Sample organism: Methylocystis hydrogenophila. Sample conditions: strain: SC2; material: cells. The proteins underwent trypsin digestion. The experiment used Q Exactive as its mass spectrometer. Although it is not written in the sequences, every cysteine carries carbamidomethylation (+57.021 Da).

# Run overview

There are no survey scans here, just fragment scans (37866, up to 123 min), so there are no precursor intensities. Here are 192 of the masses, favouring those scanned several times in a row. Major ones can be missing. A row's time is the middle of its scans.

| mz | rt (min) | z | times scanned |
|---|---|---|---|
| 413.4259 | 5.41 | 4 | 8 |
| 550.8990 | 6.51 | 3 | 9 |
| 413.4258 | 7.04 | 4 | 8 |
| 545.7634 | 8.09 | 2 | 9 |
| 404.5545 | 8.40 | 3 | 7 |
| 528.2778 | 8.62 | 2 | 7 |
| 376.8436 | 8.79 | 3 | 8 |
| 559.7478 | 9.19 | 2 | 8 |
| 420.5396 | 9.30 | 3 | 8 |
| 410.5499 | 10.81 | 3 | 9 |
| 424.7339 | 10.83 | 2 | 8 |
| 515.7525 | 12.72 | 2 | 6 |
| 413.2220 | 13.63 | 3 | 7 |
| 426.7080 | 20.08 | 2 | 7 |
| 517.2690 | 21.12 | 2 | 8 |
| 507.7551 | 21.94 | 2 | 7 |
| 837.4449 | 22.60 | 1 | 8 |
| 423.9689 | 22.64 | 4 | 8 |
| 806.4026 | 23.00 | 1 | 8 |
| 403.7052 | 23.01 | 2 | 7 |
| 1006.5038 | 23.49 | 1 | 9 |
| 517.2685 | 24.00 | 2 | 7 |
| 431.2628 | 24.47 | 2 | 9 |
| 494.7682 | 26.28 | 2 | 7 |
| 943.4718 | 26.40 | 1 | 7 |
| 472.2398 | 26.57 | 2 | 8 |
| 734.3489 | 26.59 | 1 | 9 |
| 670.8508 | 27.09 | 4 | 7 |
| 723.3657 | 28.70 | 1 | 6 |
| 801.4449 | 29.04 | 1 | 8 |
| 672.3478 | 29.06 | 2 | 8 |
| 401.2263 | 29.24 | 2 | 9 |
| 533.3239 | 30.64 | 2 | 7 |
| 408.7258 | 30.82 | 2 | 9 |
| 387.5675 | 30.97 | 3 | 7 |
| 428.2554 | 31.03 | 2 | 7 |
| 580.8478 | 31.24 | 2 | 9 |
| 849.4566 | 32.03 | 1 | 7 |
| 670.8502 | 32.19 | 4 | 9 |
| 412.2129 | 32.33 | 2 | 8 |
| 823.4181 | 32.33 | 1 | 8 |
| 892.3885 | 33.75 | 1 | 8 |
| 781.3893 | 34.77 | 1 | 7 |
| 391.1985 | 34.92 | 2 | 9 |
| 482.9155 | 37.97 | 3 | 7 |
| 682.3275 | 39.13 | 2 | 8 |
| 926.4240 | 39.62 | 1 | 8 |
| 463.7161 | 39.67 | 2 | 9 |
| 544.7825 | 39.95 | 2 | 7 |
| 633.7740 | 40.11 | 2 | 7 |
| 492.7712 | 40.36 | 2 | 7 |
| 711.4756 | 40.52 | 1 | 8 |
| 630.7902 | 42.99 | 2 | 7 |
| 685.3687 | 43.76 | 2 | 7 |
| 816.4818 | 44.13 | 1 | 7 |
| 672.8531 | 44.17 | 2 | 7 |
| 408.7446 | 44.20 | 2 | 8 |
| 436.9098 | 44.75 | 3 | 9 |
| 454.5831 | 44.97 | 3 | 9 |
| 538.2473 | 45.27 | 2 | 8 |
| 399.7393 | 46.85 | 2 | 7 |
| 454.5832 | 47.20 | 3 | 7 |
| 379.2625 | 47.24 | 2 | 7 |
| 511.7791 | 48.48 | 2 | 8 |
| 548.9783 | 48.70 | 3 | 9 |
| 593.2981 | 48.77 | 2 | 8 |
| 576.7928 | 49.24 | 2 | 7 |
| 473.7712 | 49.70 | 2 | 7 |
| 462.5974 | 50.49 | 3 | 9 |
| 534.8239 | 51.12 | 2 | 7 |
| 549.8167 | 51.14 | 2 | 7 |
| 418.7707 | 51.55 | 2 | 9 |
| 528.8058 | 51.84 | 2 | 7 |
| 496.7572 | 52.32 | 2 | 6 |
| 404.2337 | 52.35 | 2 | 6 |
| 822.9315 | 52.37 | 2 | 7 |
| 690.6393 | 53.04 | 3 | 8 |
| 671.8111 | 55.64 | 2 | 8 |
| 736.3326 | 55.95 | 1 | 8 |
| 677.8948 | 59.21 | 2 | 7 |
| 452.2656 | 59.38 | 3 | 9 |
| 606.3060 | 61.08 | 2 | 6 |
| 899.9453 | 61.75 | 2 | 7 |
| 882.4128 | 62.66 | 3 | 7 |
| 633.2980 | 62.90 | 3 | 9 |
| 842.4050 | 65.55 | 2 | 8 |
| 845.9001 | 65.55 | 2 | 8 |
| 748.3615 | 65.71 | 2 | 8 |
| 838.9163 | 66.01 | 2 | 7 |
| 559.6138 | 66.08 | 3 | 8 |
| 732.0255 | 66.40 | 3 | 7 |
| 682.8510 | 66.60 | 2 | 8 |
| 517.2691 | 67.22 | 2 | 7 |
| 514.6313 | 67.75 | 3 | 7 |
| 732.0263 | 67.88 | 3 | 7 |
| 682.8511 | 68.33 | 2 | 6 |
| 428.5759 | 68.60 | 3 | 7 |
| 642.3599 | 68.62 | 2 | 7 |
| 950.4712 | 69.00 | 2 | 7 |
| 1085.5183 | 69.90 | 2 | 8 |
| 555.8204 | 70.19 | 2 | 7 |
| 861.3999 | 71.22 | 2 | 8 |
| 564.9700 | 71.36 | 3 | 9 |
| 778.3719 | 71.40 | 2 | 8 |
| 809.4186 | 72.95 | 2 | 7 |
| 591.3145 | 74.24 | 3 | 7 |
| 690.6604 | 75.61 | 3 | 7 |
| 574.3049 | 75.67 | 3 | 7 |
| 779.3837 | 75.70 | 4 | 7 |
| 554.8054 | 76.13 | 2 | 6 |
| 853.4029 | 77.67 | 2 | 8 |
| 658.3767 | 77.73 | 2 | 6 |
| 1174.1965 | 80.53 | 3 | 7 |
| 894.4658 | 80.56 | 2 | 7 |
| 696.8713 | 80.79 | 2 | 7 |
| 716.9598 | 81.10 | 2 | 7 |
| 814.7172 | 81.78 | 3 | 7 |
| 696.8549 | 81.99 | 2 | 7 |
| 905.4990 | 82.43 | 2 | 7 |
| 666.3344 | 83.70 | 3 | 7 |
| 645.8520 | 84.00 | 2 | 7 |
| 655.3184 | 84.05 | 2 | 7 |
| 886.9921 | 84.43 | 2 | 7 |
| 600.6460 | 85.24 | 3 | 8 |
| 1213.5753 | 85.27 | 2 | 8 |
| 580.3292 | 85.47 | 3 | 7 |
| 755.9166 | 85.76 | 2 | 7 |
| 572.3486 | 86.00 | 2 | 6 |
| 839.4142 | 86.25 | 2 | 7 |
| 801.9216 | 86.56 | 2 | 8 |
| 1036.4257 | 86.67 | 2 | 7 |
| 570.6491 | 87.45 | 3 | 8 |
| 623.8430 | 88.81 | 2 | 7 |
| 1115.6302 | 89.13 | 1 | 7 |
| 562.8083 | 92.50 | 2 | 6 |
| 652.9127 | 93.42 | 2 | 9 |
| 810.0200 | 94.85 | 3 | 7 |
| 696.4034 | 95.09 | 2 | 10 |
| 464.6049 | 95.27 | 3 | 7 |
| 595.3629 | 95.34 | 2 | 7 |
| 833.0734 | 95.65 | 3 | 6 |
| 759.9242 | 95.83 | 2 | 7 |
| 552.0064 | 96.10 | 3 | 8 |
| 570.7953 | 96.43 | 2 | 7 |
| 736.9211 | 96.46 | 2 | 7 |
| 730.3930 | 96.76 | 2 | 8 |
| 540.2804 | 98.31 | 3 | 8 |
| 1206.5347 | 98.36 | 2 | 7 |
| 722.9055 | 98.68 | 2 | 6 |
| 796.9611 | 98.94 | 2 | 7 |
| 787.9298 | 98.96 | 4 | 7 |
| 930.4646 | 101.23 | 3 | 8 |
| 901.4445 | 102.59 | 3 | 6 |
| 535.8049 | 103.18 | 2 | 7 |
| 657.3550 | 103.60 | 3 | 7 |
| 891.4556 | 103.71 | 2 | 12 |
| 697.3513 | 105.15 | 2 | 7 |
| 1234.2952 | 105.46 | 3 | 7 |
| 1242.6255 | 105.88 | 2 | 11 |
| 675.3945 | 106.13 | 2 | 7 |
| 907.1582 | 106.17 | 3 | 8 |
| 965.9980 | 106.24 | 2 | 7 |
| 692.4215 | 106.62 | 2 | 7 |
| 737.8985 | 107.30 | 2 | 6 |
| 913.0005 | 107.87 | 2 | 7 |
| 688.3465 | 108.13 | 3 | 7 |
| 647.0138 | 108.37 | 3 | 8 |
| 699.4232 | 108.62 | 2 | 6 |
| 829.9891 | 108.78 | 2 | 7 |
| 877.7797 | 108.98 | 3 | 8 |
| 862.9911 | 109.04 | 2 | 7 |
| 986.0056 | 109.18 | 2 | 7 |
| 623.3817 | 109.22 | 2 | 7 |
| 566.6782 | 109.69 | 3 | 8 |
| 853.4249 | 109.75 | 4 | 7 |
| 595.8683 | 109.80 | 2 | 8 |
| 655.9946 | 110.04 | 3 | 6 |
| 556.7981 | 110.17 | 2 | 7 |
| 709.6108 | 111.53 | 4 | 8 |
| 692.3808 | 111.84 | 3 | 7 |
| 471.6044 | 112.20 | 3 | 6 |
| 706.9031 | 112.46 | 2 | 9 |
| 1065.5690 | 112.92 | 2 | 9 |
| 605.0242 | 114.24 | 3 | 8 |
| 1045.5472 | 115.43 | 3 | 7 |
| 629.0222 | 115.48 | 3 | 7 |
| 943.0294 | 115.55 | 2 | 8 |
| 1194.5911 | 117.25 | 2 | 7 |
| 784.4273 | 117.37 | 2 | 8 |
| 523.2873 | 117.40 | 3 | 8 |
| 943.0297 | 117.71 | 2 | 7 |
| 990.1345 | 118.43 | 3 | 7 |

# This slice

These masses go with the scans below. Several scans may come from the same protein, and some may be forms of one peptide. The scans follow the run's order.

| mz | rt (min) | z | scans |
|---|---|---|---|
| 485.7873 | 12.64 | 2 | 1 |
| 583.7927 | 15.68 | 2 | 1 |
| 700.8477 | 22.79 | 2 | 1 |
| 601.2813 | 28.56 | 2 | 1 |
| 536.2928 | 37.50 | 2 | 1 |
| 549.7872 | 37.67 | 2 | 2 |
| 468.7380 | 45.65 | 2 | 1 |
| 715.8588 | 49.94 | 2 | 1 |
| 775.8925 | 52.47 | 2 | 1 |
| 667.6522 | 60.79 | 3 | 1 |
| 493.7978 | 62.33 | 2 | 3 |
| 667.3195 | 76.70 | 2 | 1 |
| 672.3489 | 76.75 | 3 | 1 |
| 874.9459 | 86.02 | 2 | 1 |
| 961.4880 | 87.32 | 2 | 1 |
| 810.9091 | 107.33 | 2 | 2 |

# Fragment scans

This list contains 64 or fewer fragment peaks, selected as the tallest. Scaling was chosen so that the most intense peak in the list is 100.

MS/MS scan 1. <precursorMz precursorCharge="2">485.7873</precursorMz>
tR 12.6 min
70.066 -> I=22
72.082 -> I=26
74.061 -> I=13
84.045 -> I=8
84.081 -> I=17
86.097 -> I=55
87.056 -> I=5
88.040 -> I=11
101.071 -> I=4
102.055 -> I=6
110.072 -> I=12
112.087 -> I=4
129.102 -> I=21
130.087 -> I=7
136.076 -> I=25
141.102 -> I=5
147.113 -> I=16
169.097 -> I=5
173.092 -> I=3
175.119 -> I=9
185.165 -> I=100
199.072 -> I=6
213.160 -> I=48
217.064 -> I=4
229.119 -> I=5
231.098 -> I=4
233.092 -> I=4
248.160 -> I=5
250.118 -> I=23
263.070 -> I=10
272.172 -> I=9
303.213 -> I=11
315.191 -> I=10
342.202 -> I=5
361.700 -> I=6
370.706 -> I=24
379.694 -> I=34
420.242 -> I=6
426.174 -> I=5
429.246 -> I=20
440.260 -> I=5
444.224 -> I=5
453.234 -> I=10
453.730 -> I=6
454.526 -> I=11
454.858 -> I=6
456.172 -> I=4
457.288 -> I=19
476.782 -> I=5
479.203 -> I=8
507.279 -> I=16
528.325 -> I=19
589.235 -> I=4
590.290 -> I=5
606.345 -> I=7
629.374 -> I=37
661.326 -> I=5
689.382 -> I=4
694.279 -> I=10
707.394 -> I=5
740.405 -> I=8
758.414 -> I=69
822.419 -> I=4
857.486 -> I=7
Assigned peaks: y1+ +R = 175.12; y2+ +P = 272.17; y4+ +GK = 457.29; y5+ +A = 528.33; y6+ +T = 629.37; y6++ = 315.19; y7+ +E = 758.41; y8+ +V = 857.49; y8++ = 429.25; b2+ +LV = 213.16; b3+ +E = 342.20; y4-NH3+ = 440.26; y7-H2O+ = 740.41; y7-H2O++ = 370.71; y8-H2O++ = 420.24; a2+ = 185.17; prec-H2O++ = 476.78; internal-TA = 173.09; internal-VE = 229.12; internal-ET = 231.10; Imm-P = 70.07; Imm-V = 72.08; Imm-T = 74.06; Imm-E-H2O = 84.05; Imm-K-NH3 = 84.08; Imm-L/I = 86.10; Imm-E = 102.06; Imm-R-NH3 = 112.09
Match: LVETAGKPR (99%)

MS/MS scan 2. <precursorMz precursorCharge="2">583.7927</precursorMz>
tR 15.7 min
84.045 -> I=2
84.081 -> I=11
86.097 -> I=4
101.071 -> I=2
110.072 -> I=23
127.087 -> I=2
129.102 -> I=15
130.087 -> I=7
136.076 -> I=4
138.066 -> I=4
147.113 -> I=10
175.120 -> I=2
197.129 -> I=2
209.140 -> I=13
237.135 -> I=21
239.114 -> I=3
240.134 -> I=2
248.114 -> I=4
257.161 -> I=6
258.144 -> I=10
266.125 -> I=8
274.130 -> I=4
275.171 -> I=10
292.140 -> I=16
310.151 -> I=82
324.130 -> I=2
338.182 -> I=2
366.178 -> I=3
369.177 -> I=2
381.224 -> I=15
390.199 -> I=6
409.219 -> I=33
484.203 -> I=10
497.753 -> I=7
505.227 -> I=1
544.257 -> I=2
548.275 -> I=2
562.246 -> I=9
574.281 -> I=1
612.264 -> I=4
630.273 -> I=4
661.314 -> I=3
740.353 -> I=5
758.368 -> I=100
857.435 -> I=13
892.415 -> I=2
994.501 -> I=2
Assigned peaks: y1+ +K = 147.11; y2+ +Q = 275.17; y3+ +D = 390.20; y4+ +D = 505.23; y5+ +G = 562.25; y6+ +V = 661.31; y7+ +P = 758.37; y8+ +V = 857.44; y9+ +H = 994.50; y9++ = 497.75; y10++ +T = 548.28; b3+ +ATH = 310.15; b4+ +V = 409.22; b9+ = 892.42; y1-H2O+ = 129.10; y1-NH3+ = 130.09; y2-H2O+ = 257.16; y2-NH3+ = 258.14; y7-H2O+ = 740.35; b3-H2O+ = 292.14; a4+ = 381.22; internal-VP = 197.13; internal-HV-CO = 209.14; internal-HV = 237.14; internal-TH = 239.11; internal-THV = 338.18; internal-PVGD = 369.18; internal-PVGDD = 484.20; internal-PVGDDQ = 612.26; Imm-Q-NH3 = 84.05; Imm-K-NH3 = 84.08; Imm-Q = 101.07; Imm-H = 110.07
Match: ATHVPVGDDQK (99%)

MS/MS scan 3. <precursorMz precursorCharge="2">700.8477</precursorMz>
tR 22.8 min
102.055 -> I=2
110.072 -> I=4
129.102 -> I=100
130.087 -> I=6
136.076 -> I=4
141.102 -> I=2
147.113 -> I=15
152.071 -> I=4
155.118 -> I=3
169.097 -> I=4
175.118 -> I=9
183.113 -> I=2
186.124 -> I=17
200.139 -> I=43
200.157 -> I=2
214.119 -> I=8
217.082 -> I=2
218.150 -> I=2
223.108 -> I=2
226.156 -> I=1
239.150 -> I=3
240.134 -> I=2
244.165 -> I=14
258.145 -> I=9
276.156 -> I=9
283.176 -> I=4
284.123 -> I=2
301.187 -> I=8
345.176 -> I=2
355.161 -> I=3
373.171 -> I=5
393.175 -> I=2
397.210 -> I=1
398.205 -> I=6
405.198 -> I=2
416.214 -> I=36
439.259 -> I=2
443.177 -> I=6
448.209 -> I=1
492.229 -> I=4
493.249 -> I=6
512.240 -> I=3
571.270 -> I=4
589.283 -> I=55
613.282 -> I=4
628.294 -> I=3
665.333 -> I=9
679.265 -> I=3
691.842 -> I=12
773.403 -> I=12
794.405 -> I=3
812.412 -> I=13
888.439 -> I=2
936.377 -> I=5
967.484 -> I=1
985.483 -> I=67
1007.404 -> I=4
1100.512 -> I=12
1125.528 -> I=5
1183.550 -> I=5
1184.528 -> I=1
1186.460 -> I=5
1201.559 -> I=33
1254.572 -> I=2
Assigned peaks: y1+ +K = 147.11; y2+ +E = 276.16; y3+ +E = 405.20; y4+ +S = 492.23; y5+ +P = 589.28; y7+ +AL = 773.40; y8+ +D = 888.44; y9+ +P = 985.48; y9++ = 493.25; y10+ +D = 1100.51; y11+ +T = 1201.56; y12++ +K = 665.33; b2+ +AK = 200.14; b3+ +T = 301.19; b4+ +D = 416.21; b6+ +PD = 628.29; b8+ +AL = 812.41; y1-H2O+ = 129.10; y1-NH3+ = 130.09; y2-H2O+ = 258.15; y5-H2O+ = 571.27; y11-H2O+ = 1183.55; y11-NH3+ = 1184.53; b2-NH3+ = 183.11; b3-H2O+ = 283.18; b4-H2O+ = 398.21; b8-H2O+ = 794.41; prec-H2O++ = 691.84; internal-TD = 217.08; internal-PDA = 284.12; internal-KTD = 345.18; internal-PDAL = 397.21; internal-PSEE = 443.18; Imm-E = 102.06
Match: AKTDPDALPSEEK (99%)

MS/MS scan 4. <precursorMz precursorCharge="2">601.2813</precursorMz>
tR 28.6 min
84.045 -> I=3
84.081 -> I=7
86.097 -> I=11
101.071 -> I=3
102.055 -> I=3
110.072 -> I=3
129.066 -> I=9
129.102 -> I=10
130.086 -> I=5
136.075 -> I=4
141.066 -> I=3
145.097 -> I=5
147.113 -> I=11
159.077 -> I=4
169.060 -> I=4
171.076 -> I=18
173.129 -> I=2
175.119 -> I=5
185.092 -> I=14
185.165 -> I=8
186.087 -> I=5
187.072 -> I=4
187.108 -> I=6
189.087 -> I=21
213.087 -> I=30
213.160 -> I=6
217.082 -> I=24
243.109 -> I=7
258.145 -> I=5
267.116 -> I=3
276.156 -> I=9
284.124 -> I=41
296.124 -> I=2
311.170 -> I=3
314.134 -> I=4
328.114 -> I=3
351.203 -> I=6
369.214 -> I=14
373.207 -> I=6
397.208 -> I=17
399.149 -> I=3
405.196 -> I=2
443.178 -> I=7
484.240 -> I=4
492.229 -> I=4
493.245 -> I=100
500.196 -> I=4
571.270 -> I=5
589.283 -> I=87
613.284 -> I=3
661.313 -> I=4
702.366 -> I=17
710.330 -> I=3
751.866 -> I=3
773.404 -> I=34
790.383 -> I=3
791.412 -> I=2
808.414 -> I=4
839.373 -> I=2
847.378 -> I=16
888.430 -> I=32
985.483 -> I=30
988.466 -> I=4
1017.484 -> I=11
Compared with scan 3, this peptide measures about 199.13 Da lighter. Recurring here: that scan's y2+, y3+, y4+, y5+, y7+, y8+, y9+ and y9++. Moved by the same mass: scan 3's b4+ to 217.08 (b2+ here), b8+ to 613.28 (b6+ here).
Assigned peaks: y1+ +K = 147.11; y2+ +E = 276.16; y3+ +E = 405.20; y4+ +S = 492.23; y5+ +P = 589.28; y6+ +L = 702.37; y7+ +A = 773.40; y8+ +D = 888.43; y9+ +P = 985.48; y9++ = 493.25; b2+ +TD = 217.08; b3+ +P = 314.13; b5+ +DA = 500.20; b6+ +L = 613.28; b7+ +P = 710.33; y1-H2O+ = 129.10; y1-NH3+ = 130.09; y2-H2O+ = 258.15; y5-H2O+ = 571.27; y9-H2O++ = 484.24; b3-H2O+ = 296.12; a2+ = 189.09; internal-DA-CO = 159.08; internal-PS = 185.09; internal-DA = 187.07; internal-DP = 213.09; internal-PDA = 284.12; internal-DPD = 328.11; internal-ALPS = 369.21; internal-PDAL = 397.21; internal-DPDA = 399.15; internal-PSEE = 443.18; Imm-E-H2O = 84.05; Imm-K-NH3 = 84.08; Imm-L/I = 86.10; Imm-E = 102.06
Match: TDPDALPSEEK (99%)

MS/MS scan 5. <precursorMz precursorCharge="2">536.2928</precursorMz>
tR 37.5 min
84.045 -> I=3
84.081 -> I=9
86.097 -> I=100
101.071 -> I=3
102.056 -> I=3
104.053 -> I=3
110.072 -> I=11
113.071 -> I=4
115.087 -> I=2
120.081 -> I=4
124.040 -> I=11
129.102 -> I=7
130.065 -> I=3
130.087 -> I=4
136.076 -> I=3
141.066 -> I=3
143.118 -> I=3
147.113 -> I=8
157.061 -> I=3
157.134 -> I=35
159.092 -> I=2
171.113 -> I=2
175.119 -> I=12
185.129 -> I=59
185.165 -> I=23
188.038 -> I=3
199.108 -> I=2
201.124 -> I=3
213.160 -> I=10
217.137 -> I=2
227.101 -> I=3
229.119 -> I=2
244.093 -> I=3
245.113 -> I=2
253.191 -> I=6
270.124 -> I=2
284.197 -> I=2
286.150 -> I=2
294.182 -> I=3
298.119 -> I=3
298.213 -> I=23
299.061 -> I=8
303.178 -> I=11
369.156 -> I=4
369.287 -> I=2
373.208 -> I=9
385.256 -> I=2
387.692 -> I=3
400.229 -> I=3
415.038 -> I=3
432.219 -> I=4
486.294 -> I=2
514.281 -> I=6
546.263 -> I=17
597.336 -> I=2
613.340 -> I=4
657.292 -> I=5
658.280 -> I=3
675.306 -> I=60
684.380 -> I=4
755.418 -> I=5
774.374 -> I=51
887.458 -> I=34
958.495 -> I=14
Assigned peaks: y1+ +R = 175.12; y2+ +Q = 303.18; y3+ +E = 432.22; y4+ +N = 546.26; y5+ +E = 675.31; y6+ +V = 774.37; y6++ = 387.69; y7+ +L = 887.46; y8+ +A = 958.50; b2+ +LA = 185.13; b3+ +L = 298.21; y2-NH3+ = 286.15; y5-H2O+ = 657.29; y5-NH3+ = 658.28; a2+ = 157.13; internal-LV-CO = 185.17; internal-VE-CO = 201.12; internal-LV = 213.16; internal-VE = 229.12; internal-EN = 244.09; internal-ALV = 284.20; Imm-E-H2O = 84.05; Imm-L/I = 86.10; Imm-Q = 101.07; Imm-E = 102.06
Match: LALVENEQR (99%)
Further peaks fit a co-eluting peptide: EWAAVNPQR, 2+, precursor 535.77. Ions: y3+ = 400.23; y5+ = 613.34; y6+ = 684.38; y7+ = 755.42

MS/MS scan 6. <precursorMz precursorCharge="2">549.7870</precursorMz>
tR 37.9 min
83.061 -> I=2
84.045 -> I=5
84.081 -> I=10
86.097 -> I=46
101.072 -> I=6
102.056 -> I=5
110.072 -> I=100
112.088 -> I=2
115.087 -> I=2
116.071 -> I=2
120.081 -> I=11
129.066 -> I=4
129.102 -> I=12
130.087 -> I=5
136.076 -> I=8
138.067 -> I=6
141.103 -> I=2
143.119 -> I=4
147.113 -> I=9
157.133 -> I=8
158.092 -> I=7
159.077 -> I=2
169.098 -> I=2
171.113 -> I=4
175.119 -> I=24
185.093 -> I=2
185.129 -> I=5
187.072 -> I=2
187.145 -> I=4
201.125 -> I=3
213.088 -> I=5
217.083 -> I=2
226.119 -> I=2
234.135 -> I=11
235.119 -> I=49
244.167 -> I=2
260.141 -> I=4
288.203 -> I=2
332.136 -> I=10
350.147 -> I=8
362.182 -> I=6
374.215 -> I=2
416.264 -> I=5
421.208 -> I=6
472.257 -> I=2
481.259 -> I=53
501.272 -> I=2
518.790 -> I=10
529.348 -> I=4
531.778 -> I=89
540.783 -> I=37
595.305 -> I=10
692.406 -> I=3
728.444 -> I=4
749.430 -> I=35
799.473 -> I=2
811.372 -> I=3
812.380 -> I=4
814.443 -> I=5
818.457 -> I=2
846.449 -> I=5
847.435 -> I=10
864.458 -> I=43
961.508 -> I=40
Assigned peaks: no assignments
Match: no reliable match

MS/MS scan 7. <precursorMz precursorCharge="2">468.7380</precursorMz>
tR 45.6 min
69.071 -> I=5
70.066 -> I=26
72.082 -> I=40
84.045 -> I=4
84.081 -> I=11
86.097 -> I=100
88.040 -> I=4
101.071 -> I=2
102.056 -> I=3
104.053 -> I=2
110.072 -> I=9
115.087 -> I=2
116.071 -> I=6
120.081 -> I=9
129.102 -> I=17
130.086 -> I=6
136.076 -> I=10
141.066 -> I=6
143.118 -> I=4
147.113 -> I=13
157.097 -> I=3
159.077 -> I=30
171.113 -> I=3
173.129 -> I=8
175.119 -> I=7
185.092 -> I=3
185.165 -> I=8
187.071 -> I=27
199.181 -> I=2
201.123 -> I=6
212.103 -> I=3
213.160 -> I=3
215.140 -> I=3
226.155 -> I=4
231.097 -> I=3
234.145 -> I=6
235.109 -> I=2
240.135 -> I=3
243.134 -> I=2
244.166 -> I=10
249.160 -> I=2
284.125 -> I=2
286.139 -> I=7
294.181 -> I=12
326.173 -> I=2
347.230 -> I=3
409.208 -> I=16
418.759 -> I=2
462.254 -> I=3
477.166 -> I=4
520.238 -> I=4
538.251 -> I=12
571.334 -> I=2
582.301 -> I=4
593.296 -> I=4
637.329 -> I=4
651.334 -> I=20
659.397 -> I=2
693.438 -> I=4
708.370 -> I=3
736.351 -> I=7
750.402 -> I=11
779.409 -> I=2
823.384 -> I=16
Assigned peaks: y1+ +K = 147.11; y2+ +F = 294.18; y4+ +DE = 538.25; y7+ +DAV = 823.38; y1-H2O+ = 129.10; y1-NH3+ = 130.09; y4-H2O+ = 520.24; a2+ = 201.12; internal-DAV = 286.14; Imm-V = 72.08; Imm-E-H2O = 84.05; Imm-K-NH3 = 84.08; Imm-L/I = 86.10; Imm-D = 88.04; Imm-E = 102.06; Imm-F = 120.08
Match: LDAVDEFK (90%)

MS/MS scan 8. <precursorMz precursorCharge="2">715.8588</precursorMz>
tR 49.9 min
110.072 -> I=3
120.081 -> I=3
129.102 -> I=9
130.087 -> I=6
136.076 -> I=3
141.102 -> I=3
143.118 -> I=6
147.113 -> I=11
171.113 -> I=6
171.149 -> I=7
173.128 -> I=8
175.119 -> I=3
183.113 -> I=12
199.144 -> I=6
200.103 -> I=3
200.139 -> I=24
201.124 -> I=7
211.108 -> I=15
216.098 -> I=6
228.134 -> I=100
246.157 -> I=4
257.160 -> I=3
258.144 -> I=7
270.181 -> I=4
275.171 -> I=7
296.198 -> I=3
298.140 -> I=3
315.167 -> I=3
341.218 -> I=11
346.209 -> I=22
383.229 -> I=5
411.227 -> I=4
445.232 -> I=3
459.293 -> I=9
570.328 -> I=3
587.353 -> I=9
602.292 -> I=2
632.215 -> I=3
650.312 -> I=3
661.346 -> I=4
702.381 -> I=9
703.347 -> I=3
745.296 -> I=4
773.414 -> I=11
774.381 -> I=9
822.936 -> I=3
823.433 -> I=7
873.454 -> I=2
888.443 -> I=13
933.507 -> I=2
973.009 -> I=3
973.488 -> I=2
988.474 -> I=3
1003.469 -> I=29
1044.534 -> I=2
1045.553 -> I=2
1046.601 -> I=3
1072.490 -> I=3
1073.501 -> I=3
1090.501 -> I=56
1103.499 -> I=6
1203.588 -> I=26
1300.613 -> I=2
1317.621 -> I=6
Assigned peaks: y1+ +K = 147.11; y2+ +Q = 275.17; y3+ +A = 346.21; y4+ +I = 459.29; y5+ +Q = 587.35; y6+ +D = 702.38; y7+ +A = 773.41; y8+ +D = 888.44; y9+ +D = 1003.47; y10+ +S = 1090.50; y11+ +L = 1203.59; y11++ = 602.29; y12+ +N = 1317.62; b2+ +IN = 228.13; b3+ +L = 341.22; y1-H2O+ = 129.10; y1-NH3+ = 130.09; y2-H2O+ = 257.16; y2-NH3+ = 258.14; y5-NH3+ = 570.33; y10-H2O+ = 1072.49; y12-NH3+ = 1300.61; y12-H2O++ = 650.31; b2-NH3+ = 211.11; b4-NH3+ = 411.23; a2+ = 200.14; internal-LS-CO = 173.13; internal-LS-H2O = 183.11; internal-AQ = 200.10; internal-LS = 201.12; internal-NLS = 315.17; y10-H2O+ isotope = 1073.50
Match: INLSDDADQIAQK (99%)

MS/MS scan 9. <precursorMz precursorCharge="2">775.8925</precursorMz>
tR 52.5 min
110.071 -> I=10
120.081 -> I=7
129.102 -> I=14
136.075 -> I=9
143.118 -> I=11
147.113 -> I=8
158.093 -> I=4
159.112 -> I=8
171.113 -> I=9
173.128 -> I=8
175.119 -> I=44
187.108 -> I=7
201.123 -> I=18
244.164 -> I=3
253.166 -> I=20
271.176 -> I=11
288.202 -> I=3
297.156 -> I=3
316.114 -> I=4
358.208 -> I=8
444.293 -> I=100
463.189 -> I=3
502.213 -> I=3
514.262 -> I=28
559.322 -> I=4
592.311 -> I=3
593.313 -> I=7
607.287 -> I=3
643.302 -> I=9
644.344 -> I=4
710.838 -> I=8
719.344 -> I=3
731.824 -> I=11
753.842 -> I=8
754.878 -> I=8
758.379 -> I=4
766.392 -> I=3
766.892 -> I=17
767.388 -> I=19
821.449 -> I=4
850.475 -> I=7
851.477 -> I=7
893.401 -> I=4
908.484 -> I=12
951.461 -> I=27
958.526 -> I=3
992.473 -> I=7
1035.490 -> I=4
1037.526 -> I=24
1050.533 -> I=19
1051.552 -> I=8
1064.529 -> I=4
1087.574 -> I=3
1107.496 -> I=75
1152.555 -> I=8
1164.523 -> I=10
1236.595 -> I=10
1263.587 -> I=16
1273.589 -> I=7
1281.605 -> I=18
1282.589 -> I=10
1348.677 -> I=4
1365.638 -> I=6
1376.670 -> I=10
Assigned peaks: y1+ +R = 175.12; y2+ +L = 288.20; y4+ +GV = 444.29; y5+ +D = 559.32; y7+ +YV = 821.45; y8+ +S = 908.48; y9+ +E = 1037.53; y10+ +D = 1152.56; y11+ +E = 1281.61; b4+ = 514.26; b5+ +E = 643.30; b7+ +SY = 893.40; b8+ +V = 992.47; b9+ +D = 1107.50; b10+ +G = 1164.52; b11+ +V = 1263.59; b12+ +L = 1376.67; y1-NH3+ = 158.09; y2-NH3+ = 271.18; y12-NH3++ = 710.84; b2-NH3+ = 253.17; a12+ = 1348.68; prec-H2O++ = 766.89; prec-NH3++ = 767.39; Imm-Y = 136.08
Match: IREDESYVDGVLR (99%)

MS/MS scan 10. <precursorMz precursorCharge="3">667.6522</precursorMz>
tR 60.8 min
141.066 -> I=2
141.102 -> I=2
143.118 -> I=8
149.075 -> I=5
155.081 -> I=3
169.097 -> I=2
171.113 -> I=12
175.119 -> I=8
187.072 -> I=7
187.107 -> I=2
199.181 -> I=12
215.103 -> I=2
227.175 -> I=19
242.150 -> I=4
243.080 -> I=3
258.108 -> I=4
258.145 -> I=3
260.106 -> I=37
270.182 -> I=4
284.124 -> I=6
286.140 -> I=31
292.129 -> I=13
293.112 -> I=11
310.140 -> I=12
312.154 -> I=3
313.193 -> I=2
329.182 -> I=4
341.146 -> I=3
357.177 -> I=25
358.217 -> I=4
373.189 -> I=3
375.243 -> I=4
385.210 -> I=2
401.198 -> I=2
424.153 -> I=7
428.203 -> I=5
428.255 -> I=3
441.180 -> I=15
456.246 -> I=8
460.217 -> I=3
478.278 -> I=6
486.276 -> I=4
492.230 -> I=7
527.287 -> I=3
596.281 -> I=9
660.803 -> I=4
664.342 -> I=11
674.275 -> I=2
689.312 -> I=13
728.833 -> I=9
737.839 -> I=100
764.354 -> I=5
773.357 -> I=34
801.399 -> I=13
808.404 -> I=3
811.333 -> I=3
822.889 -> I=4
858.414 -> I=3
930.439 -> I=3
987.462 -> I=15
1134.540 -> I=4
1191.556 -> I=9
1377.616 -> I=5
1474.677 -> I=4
Assigned peaks: y1+ +R = 175.12; y4+ +GFV = 478.28; y6+ +GE = 664.34; y7+ +H = 801.40; y8+ +E = 930.44; y9+ +G = 987.46; y10+ +F = 1134.54; y11+ +G = 1191.56; y11++ = 596.28; y12++ +E = 660.80; y13+ +G = 1377.62; y13++ = 689.31; y14+ +P = 1474.68; y14++ = 737.84; y15++ +A = 773.36; y16++ +V = 822.89; y17++ +A = 858.41; b2+ +AD = 187.07; b3+ +V = 286.14; b4+ +A = 357.18; b5+ +V = 456.25; b6+ +A = 527.29; y14-H2O++ = 728.83; y15-H2O++ = 764.35; a3+ = 258.15; a4+ = 329.18; internal-AP-CO = 141.10; internal-VA-CO = 143.12; internal-PG = 155.08; internal-AP = 169.10; internal-VA = 171.11; internal-DV-CO = 187.11; internal-DV = 215.10; internal-AVA = 242.15; internal-VAV = 270.18; internal-PGE = 284.12; internal-PGEG = 341.15; internal-DVAV = 385.21
Match: ADVAVAPGEGFGEHGEGFVR (99%)

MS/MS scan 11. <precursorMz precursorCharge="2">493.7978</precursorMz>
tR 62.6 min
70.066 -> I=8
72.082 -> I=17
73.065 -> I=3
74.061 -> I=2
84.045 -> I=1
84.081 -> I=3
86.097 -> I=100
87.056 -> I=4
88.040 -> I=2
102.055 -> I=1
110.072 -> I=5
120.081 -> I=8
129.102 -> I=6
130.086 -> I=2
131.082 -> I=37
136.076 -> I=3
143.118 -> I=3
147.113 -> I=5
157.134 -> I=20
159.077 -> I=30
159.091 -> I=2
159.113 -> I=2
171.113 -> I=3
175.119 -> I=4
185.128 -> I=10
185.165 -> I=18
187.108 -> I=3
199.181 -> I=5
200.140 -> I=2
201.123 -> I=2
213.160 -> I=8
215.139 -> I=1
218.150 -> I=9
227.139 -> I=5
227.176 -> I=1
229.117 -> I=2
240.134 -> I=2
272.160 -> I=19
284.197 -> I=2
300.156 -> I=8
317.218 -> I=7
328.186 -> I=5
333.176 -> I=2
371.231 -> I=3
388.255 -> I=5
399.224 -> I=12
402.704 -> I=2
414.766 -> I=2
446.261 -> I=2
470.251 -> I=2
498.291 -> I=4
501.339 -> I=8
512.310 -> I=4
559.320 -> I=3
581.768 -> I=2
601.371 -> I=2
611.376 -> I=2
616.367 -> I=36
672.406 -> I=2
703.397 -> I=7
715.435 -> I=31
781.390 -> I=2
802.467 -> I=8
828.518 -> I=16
Assigned peaks: y1+ +K = 147.11; y2+ +A = 218.15; y3+ +V = 317.22; y4+ +A = 388.26; y5+ +L = 501.34; y6+ +D = 616.37; y7+ +V = 715.44; y8+ +L = 828.52; y8++ = 414.77; b2+ +SA = 159.08; b3+ +L = 272.16; b4+ +V = 371.23; y1-H2O+ = 129.10; y1-NH3+ = 130.09; y2-H2O+ = 200.14; y2-NH3+ = 201.12; a2+ = 131.08; internal-AV-CO = 143.12; internal-AL-CO = 157.13; internal-AV = 171.11; internal-AL = 185.13; internal-LV-CO = 185.17; internal-LV = 213.16; internal-DL = 229.12; internal-ALV = 284.20; internal-DLA = 300.16; internal-LVD = 328.19; internal-ALVD = 399.22; Imm-V = 72.08; Imm-K-NH3 = 84.08; Imm-L/I = 86.10; Imm-D = 88.04
Match: SALVDLAVAK (99%)

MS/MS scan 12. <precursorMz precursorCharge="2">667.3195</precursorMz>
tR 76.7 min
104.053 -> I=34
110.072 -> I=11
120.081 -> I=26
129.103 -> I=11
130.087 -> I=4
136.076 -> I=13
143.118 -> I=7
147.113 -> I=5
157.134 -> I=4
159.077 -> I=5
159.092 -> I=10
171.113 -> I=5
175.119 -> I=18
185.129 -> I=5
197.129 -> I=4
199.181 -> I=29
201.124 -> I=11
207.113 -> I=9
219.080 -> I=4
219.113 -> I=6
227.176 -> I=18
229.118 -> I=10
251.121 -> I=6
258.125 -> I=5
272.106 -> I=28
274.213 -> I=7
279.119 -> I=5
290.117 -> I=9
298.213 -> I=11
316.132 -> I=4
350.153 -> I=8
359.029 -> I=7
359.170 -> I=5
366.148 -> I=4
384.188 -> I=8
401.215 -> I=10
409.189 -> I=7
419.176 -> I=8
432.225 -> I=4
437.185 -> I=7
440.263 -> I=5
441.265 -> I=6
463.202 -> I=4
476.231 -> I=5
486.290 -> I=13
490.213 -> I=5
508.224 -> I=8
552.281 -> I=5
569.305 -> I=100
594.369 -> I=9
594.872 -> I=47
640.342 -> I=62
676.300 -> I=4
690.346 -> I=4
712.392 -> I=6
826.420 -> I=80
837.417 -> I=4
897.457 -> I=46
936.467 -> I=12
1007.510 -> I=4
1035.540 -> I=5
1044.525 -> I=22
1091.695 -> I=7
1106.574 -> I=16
Assigned peaks: y1+ +R = 175.12; y3+ +PE = 401.22; y5+ +PA = 569.31; y6+ +A = 640.34; y7+ +W = 826.42; y8+ +A = 897.46; y9+ +F = 1044.53; b2+ +AS = 159.08; b3+ +M = 290.12; b4+ +F = 437.19; b5+ +A = 508.22; y3-NH3+ = 384.19; y5-NH3+ = 552.28; b3-H2O+ = 272.11; b4-H2O+ = 419.18; b5-H2O+ = 490.21; a4+ = 409.19; internal-SM = 219.08; internal-FA = 219.11; internal-MF-CO = 251.12; internal-AW = 258.13; internal-MF = 279.12; internal-MFA = 350.15; internal-SMF = 366.15; internal-FAWA = 476.23; Imm-M = 104.05; Imm-F = 120.08; Imm-W = 159.09
Match: ASMFAWAPAPER (99%)

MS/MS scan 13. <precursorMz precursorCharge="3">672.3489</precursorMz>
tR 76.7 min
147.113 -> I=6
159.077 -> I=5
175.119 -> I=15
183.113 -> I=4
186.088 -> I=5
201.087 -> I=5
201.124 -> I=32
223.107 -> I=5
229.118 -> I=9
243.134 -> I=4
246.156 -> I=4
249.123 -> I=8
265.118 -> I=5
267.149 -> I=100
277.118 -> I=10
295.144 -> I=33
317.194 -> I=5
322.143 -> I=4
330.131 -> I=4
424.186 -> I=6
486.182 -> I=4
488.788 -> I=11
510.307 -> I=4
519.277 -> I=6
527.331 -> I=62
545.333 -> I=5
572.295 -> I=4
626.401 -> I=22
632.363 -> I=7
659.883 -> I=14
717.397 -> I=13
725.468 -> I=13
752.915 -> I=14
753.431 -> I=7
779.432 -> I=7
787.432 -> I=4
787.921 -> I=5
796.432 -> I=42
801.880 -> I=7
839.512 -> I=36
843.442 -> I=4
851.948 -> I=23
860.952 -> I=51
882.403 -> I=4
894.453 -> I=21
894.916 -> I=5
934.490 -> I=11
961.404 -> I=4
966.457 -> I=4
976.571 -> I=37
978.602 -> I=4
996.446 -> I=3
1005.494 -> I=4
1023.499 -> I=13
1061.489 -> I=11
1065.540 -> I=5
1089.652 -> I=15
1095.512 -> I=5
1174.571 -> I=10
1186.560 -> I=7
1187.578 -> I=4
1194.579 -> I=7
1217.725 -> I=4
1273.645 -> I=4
Assigned peaks: no assignments
Match: unknown

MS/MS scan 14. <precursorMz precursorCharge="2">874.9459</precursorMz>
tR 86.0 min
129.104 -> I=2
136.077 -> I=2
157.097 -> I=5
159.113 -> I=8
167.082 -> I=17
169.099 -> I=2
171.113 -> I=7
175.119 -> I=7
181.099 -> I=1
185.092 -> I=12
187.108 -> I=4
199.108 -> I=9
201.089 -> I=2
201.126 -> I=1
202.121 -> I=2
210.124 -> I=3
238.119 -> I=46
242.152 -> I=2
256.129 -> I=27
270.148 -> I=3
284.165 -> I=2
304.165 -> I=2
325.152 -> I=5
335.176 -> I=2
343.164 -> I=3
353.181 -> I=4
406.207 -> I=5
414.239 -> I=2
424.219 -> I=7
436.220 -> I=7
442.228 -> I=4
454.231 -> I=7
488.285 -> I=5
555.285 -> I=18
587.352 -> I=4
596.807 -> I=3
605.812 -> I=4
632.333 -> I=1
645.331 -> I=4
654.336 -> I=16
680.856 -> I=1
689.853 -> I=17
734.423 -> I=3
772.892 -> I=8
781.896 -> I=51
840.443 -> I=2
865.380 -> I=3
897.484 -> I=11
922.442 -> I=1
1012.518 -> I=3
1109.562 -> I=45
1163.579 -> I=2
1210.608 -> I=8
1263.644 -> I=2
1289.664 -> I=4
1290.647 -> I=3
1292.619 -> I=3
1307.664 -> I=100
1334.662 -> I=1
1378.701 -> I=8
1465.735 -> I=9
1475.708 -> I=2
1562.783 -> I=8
Assigned peaks: y1+ +R = 175.12; y2+ +E = 304.17; y4+ +AL = 488.29; y5+ +V = 587.35; y6+ +F = 734.42; y7+ +Y = 897.48; y8+ +D = 1012.52; y9+ +P = 1109.56; y9++ = 555.29; y10+ +T = 1210.61; y10++ = 605.81; y11+ +P = 1307.66; y11++ = 654.34; y12+ +A = 1378.70; y12++ = 689.85; y13+ +S = 1465.74; y14+ +P = 1562.78; y14++ = 781.90; b2+ +SV = 187.11; b5+ +PSA = 442.23; y10-H2O++ = 596.81; y11-H2O+ = 1289.66; y11-NH3+ = 1290.65; y11-H2O++ = 645.33; y12-H2O++ = 680.86; y14-H2O++ = 772.89; b2-H2O+ = 169.10; b4-H2O+ = 353.18; b5-H2O+ = 424.22; a2+ = 159.11; internal-PS-CO = 157.10; internal-PS-H2O = 167.08; internal-VA = 171.11; internal-PT-H2O = 181.10; internal-PS = 185.09; internal-PT = 199.11; internal-PSA-H2O = 238.12; internal-PSA = 256.13; internal-PSAPT = 454.23; Imm-Y = 136.08
Match: SVPSAPTPDYFVALER (99%)

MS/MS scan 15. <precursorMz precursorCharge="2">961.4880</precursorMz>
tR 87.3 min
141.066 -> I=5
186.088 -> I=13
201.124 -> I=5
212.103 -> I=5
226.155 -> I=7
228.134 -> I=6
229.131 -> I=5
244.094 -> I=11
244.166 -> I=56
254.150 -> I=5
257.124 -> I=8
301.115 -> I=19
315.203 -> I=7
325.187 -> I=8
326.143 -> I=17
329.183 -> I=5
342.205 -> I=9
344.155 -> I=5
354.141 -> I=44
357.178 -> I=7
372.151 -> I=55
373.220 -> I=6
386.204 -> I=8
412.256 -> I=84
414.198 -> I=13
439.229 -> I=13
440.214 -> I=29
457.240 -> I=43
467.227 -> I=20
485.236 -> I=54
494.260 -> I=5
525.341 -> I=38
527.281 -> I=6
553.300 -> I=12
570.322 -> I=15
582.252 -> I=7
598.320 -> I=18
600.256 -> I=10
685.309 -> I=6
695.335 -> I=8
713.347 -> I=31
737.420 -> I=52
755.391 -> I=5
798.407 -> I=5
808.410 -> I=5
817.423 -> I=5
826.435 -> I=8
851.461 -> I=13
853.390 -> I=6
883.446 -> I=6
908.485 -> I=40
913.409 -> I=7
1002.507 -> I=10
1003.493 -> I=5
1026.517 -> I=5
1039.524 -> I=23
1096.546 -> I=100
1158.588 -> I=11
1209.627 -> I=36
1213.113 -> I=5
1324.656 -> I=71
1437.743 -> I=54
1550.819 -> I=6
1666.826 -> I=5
Assigned peaks: y2+ +PK = 244.17; y3+ +A = 315.20; y4+ +P = 412.26; y5+ +L = 525.34; y7+ +PD = 737.42; y8+ +N = 851.46; y9+ +G = 908.49; y10+ +M = 1039.52; y11+ +G = 1096.55; y12+ +L = 1209.63; y13+ +D = 1324.66; y14+ +I = 1437.74; y15+ +I = 1550.82; b3+ +AGG = 186.09; b4+ +A = 257.12; b5+ +D = 372.15; b6+ +I = 485.24; b7+ +I = 598.32; b8+ +D = 713.35; b9+ +L = 826.44; b10+ +G = 883.45; y2-H2O+ = 226.16; b5-H2O+ = 354.14; b6-H2O+ = 467.23; b8-H2O+ = 695.34; a4+ = 229.13; a5+ = 344.16; a6+ = 457.24; a7+ = 570.32; internal-NP = 212.10; internal-GAD = 244.09; internal-GGAD = 301.12; internal-DII = 342.21; internal-GADI = 357.18; internal-NPDL = 440.21; internal-PDLPA = 494.26
Match: AGGADIIDLGMGNPDLPAPK (99%)

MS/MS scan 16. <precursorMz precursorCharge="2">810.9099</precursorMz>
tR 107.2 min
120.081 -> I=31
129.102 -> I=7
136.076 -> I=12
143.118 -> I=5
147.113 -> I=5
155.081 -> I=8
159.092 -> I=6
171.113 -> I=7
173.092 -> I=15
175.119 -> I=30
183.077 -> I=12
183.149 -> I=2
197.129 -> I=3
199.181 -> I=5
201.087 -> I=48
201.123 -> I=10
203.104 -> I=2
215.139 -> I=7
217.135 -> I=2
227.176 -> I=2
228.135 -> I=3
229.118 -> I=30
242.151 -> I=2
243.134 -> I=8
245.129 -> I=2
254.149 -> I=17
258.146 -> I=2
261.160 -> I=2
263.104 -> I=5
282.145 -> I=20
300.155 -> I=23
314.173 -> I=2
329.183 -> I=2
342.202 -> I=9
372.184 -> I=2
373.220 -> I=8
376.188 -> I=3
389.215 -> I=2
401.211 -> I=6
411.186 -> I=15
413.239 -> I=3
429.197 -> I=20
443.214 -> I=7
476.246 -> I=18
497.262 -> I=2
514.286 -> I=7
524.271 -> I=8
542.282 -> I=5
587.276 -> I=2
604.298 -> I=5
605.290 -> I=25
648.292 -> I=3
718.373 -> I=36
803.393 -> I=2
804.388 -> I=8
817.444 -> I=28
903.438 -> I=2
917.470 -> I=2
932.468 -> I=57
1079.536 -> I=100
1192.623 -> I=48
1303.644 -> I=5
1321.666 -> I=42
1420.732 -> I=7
Assigned peaks: y1+ +R = 175.12; y3+ +VD = 389.22; y4+ +S = 476.25; y5+ +E = 605.29; y6+ +I = 718.37; y7+ +V = 817.44; y8+ +D = 932.47; y9+ +F = 1079.54; y10+ +L = 1192.62; y11+ +E = 1321.67; y12+ +V = 1420.73; b2+ +EA = 201.09; b3+ +V = 300.16; b4+ +E = 429.20; b5+ +L = 542.28; b8+ +FDV = 903.44; y3-NH3+ = 372.18; y5-H2O+ = 587.28; y11-H2O+ = 1303.64; b2-H2O+ = 183.08; b3-H2O+ = 282.15; b4-H2O+ = 411.19; b5-H2O+ = 524.27; a2+ = 173.09; a5+ = 514.29; internal-AV-CO = 143.12; internal-AV = 171.11; internal-VE-CO = 201.12; internal-EL-CO = 215.14; internal-VE = 229.12; internal-EL = 243.13; internal-LF = 261.16; internal-FD = 263.10; internal-VEL = 342.20; internal-LFD = 376.19; internal-AVEL = 413.24; Imm-F = 120.08
Match: EAVELFDVIESVDR (99%)

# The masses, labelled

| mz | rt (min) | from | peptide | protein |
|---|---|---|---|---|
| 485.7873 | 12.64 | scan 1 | LVETAGKPR | Aminotransferase (A0ABX6EFA2) |
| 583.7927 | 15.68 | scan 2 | ATHVPVGDDQK | trpS |
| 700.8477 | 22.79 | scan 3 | AKTDPDALPSEEK | trpS |
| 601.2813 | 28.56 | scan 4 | TDPDALPSEEK | trpS |
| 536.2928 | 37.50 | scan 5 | LALVENEQR | Aminotransferase (A0ABX6EFA2) |
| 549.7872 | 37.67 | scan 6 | not assigned | - |
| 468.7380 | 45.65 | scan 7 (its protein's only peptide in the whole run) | LDAVDEFK | Antitoxin (A0ABX6EFY1) (rests on one peptide) |
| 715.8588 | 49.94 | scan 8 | INLSDDADQIAQK | trpS |
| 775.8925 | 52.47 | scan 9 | IREDESYVDGVLR | trpS |
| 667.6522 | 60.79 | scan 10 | ADVAVAPGEGFGEHGEGFVR | Aminotransferase (A0ABX6EFA2) |
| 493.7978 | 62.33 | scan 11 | SALVDLAVAK | trpS |
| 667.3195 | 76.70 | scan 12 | ASMFAWAPAPER | Aminotransferase (A0ABX6EFA2) |
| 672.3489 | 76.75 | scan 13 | not assigned | - |
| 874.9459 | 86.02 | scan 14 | SVPSAPTPDYFVALER | Aminotransferase (A0ABX6EFA2) |
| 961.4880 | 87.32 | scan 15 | AGGADIIDLGMGNPDLPAPK | Aminotransferase (A0ABX6EFA2) |
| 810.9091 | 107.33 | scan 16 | EAVELFDVIESVDR | Pyridoxal phosphate homeostasis protein (A0A3G8M147) |

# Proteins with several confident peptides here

- Scans 1, 5, 10, 12, 14 and 15: 6 peptides of Aminotransferase (F7D13_05080, A0ABX6EFA2, Methylocystis rosea). These scans cover residues 27-46, 52-60, 142-157, 320-331 and 348-376 of its 405 residues.
- Scans 2, 3, 4, 8, 9 and 11: 6 peptides of Tryptophan--tRNA ligase (trpS, A0ABX6EJY2, Methylocystis rosea). These scans cover residues 143-153, 219-231, 235-247, 287-296 and 307-319 of its 344 residues.